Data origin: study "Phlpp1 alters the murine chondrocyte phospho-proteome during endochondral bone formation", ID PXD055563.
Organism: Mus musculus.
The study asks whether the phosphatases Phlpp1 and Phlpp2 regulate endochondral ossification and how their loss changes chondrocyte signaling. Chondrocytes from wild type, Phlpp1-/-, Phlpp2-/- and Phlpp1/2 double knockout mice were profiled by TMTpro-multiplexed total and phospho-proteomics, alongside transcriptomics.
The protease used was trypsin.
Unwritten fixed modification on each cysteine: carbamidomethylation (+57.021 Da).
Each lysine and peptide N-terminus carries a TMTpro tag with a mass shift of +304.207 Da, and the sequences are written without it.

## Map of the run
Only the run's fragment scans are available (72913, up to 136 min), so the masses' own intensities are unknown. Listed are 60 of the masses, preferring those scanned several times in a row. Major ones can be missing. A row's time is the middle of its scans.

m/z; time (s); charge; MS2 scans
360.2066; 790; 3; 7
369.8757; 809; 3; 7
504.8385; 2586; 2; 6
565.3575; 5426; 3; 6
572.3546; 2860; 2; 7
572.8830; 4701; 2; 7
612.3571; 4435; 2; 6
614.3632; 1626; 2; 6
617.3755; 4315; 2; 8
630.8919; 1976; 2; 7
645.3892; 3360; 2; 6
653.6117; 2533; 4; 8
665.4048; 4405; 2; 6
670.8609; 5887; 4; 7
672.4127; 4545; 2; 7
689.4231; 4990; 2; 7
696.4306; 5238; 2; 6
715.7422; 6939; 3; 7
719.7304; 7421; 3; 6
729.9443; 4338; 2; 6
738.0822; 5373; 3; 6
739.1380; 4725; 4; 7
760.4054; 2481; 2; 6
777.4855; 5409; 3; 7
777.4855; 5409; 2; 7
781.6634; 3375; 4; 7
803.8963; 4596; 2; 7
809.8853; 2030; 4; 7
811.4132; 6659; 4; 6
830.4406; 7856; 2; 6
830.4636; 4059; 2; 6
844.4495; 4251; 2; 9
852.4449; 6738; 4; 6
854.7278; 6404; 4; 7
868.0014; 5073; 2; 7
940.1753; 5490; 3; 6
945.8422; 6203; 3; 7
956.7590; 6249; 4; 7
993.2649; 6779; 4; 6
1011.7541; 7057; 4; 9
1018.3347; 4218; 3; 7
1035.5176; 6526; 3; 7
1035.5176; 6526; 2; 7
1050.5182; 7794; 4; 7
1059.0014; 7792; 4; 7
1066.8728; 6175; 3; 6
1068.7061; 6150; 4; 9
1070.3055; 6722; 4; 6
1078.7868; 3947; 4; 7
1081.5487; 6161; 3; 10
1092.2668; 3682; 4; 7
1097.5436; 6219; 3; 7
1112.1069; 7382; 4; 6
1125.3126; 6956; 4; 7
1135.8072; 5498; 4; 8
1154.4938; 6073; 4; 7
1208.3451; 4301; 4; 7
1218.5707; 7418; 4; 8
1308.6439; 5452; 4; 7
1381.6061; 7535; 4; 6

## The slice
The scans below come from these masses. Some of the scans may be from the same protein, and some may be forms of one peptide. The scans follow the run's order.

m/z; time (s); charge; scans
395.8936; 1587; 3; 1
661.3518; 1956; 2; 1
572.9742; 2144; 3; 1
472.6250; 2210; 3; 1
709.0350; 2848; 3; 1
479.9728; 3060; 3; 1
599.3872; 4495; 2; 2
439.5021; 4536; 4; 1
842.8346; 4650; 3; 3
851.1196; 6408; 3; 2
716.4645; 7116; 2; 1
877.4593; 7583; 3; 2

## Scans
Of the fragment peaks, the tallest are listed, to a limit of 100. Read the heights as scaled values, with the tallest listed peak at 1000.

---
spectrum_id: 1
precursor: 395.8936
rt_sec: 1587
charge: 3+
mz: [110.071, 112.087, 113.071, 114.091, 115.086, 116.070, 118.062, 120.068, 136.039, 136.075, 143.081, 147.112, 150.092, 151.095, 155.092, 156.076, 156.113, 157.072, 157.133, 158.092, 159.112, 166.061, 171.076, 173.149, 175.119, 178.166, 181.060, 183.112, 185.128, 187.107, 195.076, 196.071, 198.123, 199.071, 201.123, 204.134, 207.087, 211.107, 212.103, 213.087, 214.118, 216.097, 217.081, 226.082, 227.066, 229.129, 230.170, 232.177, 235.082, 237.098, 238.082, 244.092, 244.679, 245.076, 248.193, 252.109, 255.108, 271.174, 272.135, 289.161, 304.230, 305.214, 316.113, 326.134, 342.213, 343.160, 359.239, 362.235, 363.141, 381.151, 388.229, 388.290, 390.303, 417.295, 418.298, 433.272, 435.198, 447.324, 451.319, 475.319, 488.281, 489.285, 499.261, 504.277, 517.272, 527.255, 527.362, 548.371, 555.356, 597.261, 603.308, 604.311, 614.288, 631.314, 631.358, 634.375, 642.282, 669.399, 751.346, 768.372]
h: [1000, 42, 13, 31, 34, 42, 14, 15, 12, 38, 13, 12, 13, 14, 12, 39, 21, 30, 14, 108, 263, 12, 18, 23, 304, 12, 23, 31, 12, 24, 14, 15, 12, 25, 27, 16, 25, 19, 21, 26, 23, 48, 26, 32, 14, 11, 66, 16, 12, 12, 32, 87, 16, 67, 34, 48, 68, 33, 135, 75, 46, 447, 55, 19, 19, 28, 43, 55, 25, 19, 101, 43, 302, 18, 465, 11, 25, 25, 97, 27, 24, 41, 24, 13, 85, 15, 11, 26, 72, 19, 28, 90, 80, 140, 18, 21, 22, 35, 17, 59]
Peptide: LHNEVNR - 99%
From: FAD-linked sulfhydryl oxidase ALR (Gfer, P56213) (or a close relative)
Fragment matches: 110.071 H immonium; 112.087 R-NH3 immonium; 158.092 y1-NH3; 175.119 y1; 214.118 VN internal; 216.097 NE-CO internal; 226.082 NE-H2O internal; 244.092 NE internal; 252.109 HN internal; 272.135 y2-NH3; 289.161 y2; 305.214 cleaved tag; 343.160 NEV internal; 363.141 HNE-H2O internal; 381.151 HNE internal; 388.229 y3; 390.303 a1; 418.298 b1; 499.261 y4-H2O; 517.272 y4; 527.362 a2; 555.356 b2; 614.288 y5-NH3; 631.314 y5; 669.399 b3; 751.346 y6-NH3; 768.372 y6

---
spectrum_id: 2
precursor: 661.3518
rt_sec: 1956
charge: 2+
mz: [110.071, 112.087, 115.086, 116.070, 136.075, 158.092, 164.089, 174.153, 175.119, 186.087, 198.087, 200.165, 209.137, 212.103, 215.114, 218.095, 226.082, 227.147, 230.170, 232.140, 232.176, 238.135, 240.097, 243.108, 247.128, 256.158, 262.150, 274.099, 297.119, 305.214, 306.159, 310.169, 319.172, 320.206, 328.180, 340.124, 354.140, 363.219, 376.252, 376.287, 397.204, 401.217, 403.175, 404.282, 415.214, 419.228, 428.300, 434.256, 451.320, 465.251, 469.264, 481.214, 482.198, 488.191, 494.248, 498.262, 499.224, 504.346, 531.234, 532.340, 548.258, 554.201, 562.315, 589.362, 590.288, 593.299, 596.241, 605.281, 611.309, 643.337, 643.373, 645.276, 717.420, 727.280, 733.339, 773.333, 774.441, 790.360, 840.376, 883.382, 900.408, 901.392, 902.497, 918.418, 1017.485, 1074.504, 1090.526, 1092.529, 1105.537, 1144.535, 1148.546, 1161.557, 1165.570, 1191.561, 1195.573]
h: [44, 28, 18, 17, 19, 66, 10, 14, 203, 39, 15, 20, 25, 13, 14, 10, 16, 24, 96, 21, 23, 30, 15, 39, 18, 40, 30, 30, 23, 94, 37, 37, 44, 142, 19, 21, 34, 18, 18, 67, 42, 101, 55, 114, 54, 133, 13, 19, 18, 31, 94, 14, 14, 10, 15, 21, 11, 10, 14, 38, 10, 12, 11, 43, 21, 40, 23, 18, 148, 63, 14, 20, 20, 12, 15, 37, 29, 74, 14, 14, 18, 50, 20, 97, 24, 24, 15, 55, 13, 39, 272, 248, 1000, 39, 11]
Peptide: VQGAGGQNMR - 99%
From: Nucleolar GTP-binding protein 2 (Gnl2, Q99LH1)
Fragment matches: 112.087 R-NH3 immonium; 158.092 y1-NH3; 175.119 y1; 186.087 GAG internal; 243.108 GGQ internal; 305.214 cleaved tag; 306.159 y2; 376.287 a1; 403.175 y3-NH3; 404.282 b1; 504.346 a2; 531.234 y4-NH3; 532.340 b2; 548.258 y4; 589.362 b3; 605.281 y5; 643.373 b4-NH3; 645.276 y6-NH3; 717.420 b5; 733.339 y7; 773.333 y8-NH3; 774.441 b6; 790.360 y8; 901.392 y9-NH3; 902.497 b7; 918.418 y9

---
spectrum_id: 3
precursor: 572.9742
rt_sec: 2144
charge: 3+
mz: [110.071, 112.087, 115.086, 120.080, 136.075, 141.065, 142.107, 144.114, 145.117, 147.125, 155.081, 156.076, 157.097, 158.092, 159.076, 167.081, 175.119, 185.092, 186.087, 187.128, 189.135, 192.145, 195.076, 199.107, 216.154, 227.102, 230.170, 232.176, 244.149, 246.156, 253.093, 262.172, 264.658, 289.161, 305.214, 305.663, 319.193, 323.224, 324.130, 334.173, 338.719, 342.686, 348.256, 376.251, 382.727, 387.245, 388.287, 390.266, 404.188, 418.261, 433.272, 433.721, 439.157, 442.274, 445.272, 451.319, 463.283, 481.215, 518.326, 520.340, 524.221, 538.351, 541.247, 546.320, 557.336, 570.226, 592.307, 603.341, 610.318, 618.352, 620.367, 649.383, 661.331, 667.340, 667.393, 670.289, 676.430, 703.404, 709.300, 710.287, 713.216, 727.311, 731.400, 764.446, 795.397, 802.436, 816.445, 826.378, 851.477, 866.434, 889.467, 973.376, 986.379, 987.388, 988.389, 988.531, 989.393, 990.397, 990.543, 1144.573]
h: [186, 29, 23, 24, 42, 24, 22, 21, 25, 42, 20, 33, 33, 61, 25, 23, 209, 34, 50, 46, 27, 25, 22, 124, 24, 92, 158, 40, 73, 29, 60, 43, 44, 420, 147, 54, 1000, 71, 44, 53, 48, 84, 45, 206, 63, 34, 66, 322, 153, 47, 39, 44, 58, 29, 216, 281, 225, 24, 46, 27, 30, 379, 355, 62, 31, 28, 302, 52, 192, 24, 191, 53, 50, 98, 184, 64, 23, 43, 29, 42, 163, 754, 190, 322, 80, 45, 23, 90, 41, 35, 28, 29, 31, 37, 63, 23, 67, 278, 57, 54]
Peptide: ASM(ox)GQASPESK - 99%
From: Plexin domain-containing protein 2 (Plxdc2, Q9DC11)
Fragment matches: 305.214 cleaved tag; 348.256 a1; 376.251 b1; 382.727 y4 2+; 445.272 b2-H2O; 451.319 y1; 463.283 b2; 520.340 y2-H2O; 538.351 y2; 546.320 b3-CH4SO; 592.307 b3-H2O; 603.341 b4-CH4SO; 610.318 b3; 649.383 y3-H2O; 667.340 b4; 667.393 y3; 731.400 b5-CH4SO; 764.446 y4; 795.397 b5; 802.436 b6-CH4SO; 851.477 y5; 866.434 b6; 889.467 b7-CH4SO

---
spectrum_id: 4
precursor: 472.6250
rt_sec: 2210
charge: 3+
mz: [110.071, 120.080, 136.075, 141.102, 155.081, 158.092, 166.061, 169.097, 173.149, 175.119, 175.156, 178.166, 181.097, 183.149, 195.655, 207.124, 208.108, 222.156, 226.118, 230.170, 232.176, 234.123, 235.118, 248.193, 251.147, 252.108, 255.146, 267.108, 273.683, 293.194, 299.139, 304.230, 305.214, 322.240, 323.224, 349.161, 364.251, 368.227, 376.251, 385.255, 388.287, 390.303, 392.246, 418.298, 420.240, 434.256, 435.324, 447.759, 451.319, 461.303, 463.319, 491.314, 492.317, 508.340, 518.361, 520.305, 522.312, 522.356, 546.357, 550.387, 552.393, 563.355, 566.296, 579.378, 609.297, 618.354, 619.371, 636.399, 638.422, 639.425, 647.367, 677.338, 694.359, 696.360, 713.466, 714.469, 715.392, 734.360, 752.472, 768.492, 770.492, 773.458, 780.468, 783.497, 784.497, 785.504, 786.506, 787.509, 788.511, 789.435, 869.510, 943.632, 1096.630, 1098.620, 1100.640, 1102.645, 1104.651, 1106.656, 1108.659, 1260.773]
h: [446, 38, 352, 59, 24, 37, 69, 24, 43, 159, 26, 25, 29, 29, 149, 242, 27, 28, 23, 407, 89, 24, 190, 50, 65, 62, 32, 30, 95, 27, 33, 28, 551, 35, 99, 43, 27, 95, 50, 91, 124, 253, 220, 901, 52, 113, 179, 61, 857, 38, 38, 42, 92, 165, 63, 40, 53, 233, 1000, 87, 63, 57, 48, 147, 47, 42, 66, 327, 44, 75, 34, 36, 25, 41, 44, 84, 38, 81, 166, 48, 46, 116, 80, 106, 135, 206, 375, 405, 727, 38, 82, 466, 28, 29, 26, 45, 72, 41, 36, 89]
Peptide: IQPHNAK - 99%
From: Nucleolar GTP-binding protein 2 (Gnl2, Q99LH1)
Fragment matches: 110.071 H immonium; 305.214 cleaved tag; 349.161 PHN internal; 390.303 a1; 418.298 b1; 447.759 b5 2+; 451.319 y1; 518.361 a2; 522.356 y2; 546.357 b2; 619.371 y3-NH3; 636.399 y3; 752.472 a4; 773.458 y4; 780.468 b4

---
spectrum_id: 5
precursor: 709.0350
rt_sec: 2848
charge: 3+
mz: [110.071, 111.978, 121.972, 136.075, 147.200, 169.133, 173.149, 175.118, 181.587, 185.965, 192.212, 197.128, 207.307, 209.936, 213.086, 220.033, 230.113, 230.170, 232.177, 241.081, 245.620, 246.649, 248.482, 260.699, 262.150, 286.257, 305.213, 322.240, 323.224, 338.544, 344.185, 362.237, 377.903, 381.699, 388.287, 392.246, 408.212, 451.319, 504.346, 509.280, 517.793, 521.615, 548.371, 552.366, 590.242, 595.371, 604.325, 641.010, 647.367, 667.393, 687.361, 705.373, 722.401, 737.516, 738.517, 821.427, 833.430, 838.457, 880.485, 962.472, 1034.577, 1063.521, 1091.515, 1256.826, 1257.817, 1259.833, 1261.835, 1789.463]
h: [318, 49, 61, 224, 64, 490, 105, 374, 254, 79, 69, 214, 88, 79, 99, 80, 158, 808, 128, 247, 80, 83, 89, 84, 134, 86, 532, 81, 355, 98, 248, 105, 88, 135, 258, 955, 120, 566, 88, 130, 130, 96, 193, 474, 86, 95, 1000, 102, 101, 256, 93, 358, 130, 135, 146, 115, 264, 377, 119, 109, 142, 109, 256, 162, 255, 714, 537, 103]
Peptide: SPDTQEEPVGNDTK - 99%
From: Nucleolar GTP-binding protein 2 (Gnl2, Q99LH1)
Fragment matches: 305.213 cleaved tag; 392.246 b1; 451.319 y1; 509.280 y7-NH3 2+; 517.793 y7 2+; 552.366 y2; 604.325 b3; 667.393 y3; 687.361 b4-H2O; 705.373 b4; 821.427 y5-NH3; 833.430 b5; 838.457 y5; 962.472 b6; 1034.577 y7; 1063.521 a7; 1091.515 b7

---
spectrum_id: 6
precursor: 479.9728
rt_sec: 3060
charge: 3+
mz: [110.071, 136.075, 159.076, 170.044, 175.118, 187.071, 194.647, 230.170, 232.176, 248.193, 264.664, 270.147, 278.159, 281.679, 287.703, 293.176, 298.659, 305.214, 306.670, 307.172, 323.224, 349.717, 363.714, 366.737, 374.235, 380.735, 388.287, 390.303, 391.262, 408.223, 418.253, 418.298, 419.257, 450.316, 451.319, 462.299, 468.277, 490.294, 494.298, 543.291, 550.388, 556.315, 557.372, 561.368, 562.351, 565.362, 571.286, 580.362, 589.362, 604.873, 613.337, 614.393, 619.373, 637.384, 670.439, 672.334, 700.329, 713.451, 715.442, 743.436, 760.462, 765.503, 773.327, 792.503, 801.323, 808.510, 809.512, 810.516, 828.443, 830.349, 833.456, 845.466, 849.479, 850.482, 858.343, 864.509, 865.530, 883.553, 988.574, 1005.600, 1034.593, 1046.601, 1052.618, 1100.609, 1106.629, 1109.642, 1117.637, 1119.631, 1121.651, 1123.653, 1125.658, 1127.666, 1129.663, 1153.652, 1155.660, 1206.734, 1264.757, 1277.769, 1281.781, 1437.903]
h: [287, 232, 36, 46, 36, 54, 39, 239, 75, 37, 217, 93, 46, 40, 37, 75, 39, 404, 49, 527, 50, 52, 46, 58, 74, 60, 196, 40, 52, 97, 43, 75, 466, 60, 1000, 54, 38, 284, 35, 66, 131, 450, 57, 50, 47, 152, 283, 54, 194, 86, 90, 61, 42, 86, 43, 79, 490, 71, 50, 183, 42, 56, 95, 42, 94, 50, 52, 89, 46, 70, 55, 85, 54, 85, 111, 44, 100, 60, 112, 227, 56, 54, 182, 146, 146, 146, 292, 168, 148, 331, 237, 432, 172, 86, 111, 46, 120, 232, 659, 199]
Peptide: LRGEINK - 90%
From: RuvB-like 1 (Ruvbl1, P60122)
Fragment matches: 287.703 b2 2+; 305.214 cleaved tag; 380.735 b4 2+; 390.303 a1; 418.298 b1; 451.319 y1; 494.298 b6 2+; 557.372 b2-NH3; 565.362 y2; 614.393 b3-NH3; 743.436 b4-NH3; 760.462 b4; 864.509 y5; 1437.903 precursor

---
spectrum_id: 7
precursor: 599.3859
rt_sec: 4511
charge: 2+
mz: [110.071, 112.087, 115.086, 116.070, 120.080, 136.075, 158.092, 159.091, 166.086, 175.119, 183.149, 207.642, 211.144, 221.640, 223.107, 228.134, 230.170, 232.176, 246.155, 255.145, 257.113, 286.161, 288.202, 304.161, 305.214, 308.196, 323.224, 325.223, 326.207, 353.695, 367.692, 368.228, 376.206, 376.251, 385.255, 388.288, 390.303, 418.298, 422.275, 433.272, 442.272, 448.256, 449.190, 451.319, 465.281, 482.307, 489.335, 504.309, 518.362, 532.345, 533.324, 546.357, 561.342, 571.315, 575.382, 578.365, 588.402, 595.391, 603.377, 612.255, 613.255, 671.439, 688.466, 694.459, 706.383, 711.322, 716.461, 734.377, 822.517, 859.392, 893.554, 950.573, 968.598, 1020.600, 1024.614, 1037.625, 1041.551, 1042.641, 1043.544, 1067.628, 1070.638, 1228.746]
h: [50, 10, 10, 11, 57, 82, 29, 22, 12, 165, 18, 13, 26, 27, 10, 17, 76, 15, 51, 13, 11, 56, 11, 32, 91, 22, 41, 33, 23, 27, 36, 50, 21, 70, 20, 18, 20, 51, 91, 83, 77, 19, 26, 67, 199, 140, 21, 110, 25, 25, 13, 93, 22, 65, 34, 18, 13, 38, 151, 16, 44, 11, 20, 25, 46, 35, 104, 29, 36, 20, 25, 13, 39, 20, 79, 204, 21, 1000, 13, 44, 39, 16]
Peptide: AQVLPPLR - 99%
From: Chaperone Ric-8A (Ric8a, Q3TIR3)
Fragment matches: 112.087 R-NH3 immonium; 158.092 y1-NH3; 175.119 y1; 288.202 y2; 305.214 cleaved tag; 308.196 LPP internal; 368.228 y3-NH3; 376.251 b1; 385.255 y3; 465.281 y4-NH3; 482.307 y4; 504.309 b2; 575.382 a3; 578.365 y5-NH3; 595.391 y5; 603.377 b3; 688.466 a4; 694.459 y6; 716.461 b4; 822.517 y7

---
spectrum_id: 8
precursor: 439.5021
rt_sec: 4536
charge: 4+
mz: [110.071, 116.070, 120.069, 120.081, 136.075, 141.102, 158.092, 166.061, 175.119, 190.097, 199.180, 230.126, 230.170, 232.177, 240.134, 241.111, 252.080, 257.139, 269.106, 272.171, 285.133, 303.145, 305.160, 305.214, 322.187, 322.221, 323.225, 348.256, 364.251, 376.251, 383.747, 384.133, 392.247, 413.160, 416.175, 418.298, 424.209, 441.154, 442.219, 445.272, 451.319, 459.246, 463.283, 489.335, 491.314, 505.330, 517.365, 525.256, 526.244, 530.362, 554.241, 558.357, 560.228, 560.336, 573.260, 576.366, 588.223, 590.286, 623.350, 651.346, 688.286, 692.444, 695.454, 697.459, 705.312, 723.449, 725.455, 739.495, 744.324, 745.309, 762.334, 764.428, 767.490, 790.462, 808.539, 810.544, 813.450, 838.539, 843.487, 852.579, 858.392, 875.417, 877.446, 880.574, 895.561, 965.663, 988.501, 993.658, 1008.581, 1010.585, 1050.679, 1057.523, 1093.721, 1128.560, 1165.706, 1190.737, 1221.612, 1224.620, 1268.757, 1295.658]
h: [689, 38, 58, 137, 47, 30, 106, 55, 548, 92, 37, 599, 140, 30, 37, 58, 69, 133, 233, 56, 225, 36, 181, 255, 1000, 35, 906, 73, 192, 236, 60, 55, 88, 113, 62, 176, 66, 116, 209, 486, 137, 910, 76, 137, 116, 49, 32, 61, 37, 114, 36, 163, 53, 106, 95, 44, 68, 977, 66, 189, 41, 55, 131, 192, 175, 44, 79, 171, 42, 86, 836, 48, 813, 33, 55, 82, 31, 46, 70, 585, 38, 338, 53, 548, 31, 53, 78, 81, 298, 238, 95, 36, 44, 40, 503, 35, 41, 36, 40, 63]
Peptide: not identified

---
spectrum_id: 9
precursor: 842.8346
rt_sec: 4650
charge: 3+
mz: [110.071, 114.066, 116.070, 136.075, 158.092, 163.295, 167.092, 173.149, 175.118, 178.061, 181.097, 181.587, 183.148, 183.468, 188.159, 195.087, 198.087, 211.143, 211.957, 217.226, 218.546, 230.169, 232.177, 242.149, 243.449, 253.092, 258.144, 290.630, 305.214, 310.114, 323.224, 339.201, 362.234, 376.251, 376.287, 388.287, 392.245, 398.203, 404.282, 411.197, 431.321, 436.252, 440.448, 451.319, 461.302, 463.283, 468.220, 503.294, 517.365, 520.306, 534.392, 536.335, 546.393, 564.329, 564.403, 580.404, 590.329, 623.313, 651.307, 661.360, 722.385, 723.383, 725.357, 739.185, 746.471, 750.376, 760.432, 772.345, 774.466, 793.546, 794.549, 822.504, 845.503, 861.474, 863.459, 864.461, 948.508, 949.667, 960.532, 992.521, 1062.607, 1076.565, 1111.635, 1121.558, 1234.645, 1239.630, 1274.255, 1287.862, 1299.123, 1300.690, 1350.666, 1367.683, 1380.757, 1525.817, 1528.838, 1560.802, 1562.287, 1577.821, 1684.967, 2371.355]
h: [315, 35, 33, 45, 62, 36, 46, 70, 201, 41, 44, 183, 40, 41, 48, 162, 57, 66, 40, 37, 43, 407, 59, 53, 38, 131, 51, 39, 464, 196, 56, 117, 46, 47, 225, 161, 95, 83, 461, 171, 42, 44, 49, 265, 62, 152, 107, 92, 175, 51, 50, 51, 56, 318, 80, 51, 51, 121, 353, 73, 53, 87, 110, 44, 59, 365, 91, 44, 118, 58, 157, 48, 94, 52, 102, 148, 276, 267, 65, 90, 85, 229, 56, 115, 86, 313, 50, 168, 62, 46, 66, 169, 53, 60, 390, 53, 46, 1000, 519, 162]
Peptide: VIKPLQYQSTVASGTVAR - 99%
From: Nucleolar GTP-binding protein 2 (Gnl2, Q99LH1)
Fragment matches: 136.075 Y immonium; 158.092 y1-NH3; 175.118 y1; 258.144 VAS internal; 305.214 cleaved tag; 339.201 PLQ internal; 376.287 a1; 404.282 b1; 503.294 y5; 517.365 b2; 580.404 b5 2+; 590.329 y6; 661.360 y7; 760.432 y8; 861.474 y9; 948.508 y10; 949.667 b3; 1076.565 y11; 1239.630 y12; 1287.862 b6; 1350.666 y13-NH3; 1367.683 y13; 1560.802 y15-NH3; 1577.821 y15

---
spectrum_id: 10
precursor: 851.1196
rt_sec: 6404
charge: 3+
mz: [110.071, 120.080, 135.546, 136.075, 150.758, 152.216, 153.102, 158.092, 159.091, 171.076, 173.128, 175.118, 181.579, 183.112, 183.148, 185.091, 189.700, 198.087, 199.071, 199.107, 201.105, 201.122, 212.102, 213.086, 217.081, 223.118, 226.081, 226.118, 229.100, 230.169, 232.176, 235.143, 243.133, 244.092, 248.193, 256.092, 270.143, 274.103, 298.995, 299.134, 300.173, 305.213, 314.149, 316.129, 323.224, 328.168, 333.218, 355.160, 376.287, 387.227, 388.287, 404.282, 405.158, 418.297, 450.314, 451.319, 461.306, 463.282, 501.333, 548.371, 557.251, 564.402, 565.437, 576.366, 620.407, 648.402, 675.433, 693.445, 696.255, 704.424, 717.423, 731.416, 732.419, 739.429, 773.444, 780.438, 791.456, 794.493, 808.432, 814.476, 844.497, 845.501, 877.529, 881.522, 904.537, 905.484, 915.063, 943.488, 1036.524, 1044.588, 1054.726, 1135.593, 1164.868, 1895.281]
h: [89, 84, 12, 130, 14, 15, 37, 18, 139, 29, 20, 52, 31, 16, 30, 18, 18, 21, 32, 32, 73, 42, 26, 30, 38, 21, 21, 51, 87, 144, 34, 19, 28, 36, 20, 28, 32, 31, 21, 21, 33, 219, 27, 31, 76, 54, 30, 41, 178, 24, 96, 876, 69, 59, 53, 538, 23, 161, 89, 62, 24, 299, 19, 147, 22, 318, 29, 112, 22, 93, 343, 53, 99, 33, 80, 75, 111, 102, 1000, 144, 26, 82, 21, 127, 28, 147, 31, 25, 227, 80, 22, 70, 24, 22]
Peptide: VPFCPMVGSEVYSTEIK - 99%
From: RuvB-like 1 (Ruvbl1, P60122)
Fragment matches: 120.080 F immonium; 136.075 Y immonium; 199.071 SE-H2O internal; 201.105 PM-CO internal; 217.081 SE internal; 229.100 PM internal; 243.133 EI internal; 256.092 GSE-H2O internal; 274.103 GSE internal; 305.213 cleaved tag; 328.168 PMV internal; 376.287 a1; 404.282 b1; 405.158 PFC internal; 451.319 y1; 501.333 b2; 564.402 y2; 620.407 a3; 648.402 b3; 675.433 y3-H2O; 693.445 y3; 780.438 a4; 794.493 y4; 808.432 b4; 881.522 y5; 905.484 b5; 1036.524 b6; 1044.588 y6; 1135.593 b7

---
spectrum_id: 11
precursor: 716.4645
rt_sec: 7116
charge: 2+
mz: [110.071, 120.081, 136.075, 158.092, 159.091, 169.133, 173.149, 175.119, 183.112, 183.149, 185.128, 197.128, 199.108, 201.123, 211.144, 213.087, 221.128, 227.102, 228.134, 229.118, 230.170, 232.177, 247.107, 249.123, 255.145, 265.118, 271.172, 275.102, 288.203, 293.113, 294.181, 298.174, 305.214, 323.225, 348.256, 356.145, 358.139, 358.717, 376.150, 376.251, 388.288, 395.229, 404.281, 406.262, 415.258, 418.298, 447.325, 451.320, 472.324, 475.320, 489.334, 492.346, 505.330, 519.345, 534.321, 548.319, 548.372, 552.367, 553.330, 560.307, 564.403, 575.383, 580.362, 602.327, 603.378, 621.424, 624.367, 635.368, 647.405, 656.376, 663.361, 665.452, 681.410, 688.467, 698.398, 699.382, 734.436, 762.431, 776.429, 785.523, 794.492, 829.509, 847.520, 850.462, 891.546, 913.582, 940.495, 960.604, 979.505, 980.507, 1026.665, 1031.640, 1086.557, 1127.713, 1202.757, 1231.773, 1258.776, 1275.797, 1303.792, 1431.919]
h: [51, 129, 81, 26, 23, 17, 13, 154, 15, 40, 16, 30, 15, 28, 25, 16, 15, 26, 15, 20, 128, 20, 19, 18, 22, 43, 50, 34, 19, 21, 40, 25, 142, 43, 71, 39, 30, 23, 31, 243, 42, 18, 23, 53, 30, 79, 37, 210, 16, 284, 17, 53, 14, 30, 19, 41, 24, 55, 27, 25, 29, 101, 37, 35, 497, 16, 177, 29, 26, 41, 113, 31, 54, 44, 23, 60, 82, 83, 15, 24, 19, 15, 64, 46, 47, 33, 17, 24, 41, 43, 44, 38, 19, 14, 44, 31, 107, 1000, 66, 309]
Peptide: TIQSIIAIIR - 90%
From: Guanine nucleotide-binding protein G(i) subunit alpha-3 (Gnai3, Q9DC51) (or a close relative)
Fragment matches: 158.092 y1-NH3; 175.119 y1; 288.203 y2; 305.214 cleaved tag; 406.262 b1; 472.324 y4; 519.345 b2; 647.405 b3; 734.436 b4; 785.523 y7; 829.509 b5-H2O; 847.520 b5; 913.582 y8; 960.604 b6; 1026.665 y9; 1031.640 b7; 1431.919 precursor

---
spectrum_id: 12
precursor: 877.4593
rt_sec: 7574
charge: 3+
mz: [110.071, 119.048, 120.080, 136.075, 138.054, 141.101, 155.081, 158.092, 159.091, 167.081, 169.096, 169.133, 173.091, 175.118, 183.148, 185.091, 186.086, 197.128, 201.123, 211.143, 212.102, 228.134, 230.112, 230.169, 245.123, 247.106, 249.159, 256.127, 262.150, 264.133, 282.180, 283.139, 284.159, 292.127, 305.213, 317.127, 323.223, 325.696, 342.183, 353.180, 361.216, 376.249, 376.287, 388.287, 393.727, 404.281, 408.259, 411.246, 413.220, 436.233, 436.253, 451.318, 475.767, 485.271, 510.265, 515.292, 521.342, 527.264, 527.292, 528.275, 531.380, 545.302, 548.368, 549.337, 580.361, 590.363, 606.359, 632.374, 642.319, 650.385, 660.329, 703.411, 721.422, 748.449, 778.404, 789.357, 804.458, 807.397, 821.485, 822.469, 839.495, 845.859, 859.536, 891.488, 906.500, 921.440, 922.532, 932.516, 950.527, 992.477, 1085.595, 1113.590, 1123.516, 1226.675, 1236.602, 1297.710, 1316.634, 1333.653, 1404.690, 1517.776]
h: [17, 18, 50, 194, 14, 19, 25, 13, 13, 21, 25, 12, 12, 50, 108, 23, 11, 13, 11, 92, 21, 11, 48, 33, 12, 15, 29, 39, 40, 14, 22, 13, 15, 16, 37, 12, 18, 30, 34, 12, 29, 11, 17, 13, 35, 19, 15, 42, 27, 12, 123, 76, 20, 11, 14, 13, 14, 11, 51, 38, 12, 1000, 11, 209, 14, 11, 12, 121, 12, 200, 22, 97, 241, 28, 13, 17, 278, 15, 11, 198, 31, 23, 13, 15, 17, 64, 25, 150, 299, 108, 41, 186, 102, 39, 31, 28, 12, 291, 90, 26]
Peptide: MLTATQYIAPLMANFDPSVSR - 99%
From: Plexin domain-containing protein 2 (Plxdc2, Q9DC11)
Fragment matches: 120.080 F immonium; 136.075 Y immonium; 141.101 AP-CO internal; 155.081 TA-H2O internal; 158.092 y1-NH3; 167.081 PS-H2O internal; 169.096 AP internal; 173.091 TA internal; 175.118 y1; 183.148 PL-CO internal; 185.091 PS internal; 186.086 AN internal; 211.143 PL internal; 212.102 TQ-H2O internal; 230.112 TQ internal; 245.123 y2-NH3; 262.150 y2; 264.133 QY-CO internal; 282.180 IAP internal; 284.159 PSV internal; 292.127 QY internal; 305.213 cleaved tag; 317.127 MAN internal; 342.183 PLM internal; 361.216 y3; 408.259 a1; 413.220 APLM internal; 436.253 b1; 521.342 a2; 527.264 PLMAN internal; 527.292 y5-H2O; 528.275 y5-NH3; 545.302 y5; 549.337 b2; 632.374 b3-H2O; 642.319 y6-H2O; 650.385 b3; 660.329 y6; 703.411 b4-H2O; 721.422 b4; 804.458 b5-H2O; 807.397 y7; 822.469 b5; 921.440 y8; 922.532 a6; 932.516 b6-H2O; 950.527 b6; 992.477 y9; 1085.595 a7; 1113.590 b7; 1123.516 y10; 1226.675 b8; 1236.602 y11; 1297.710 b9; 1316.634 y12-NH3; 1333.653 y12; 1404.690 y13; 1517.776 y14

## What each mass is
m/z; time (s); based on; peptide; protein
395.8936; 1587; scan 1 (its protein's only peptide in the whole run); LHNEVNR; Gfer (or a close relative) (rests on one peptide)
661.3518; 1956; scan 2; VQGAGGQNMR; Gnl2
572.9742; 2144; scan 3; ASM(ox)GQASPESK; Plxdc2
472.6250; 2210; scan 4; IQPHNAK; Gnl2
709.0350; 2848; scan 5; SPDTQEEPVGNDTK; Gnl2
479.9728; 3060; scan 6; LRGEINK; Ruvbl1
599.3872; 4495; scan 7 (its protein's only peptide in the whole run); AQVLPPLR; Ric8a (rests on one peptide)
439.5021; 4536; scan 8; unassigned; -
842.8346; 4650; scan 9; VIKPLQYQSTVASGTVAR; Gnl2
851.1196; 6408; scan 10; VPFCPMVGSEVYSTEIK; Ruvbl1
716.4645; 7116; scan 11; TIQSIIAIIR; Gnai3 (or a close relative)
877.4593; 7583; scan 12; MLTATQYIAPLMANFDPSVSR; Plxdc2

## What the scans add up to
- Scans 2, 4, 5 and 9: 4 peptides of Nucleolar GTP-binding protein 2 (Gnl2, Q99LH1). These scans cover residues 24-33, 56-73, 125-131 and 581-594 of its 728 residues.
- Scans 3 and 12: 2 peptides of Plexin domain-containing protein 2 (Plxdc2, Q9DC11). These scans cover residues 80-90 and 192-212 of its 530 residues.
- Scans 6 and 10: 2 peptides of RuvB-like 1 (Ruvbl1, P60122). These scans cover residues 91-107 and 275-281 of its 456 residues.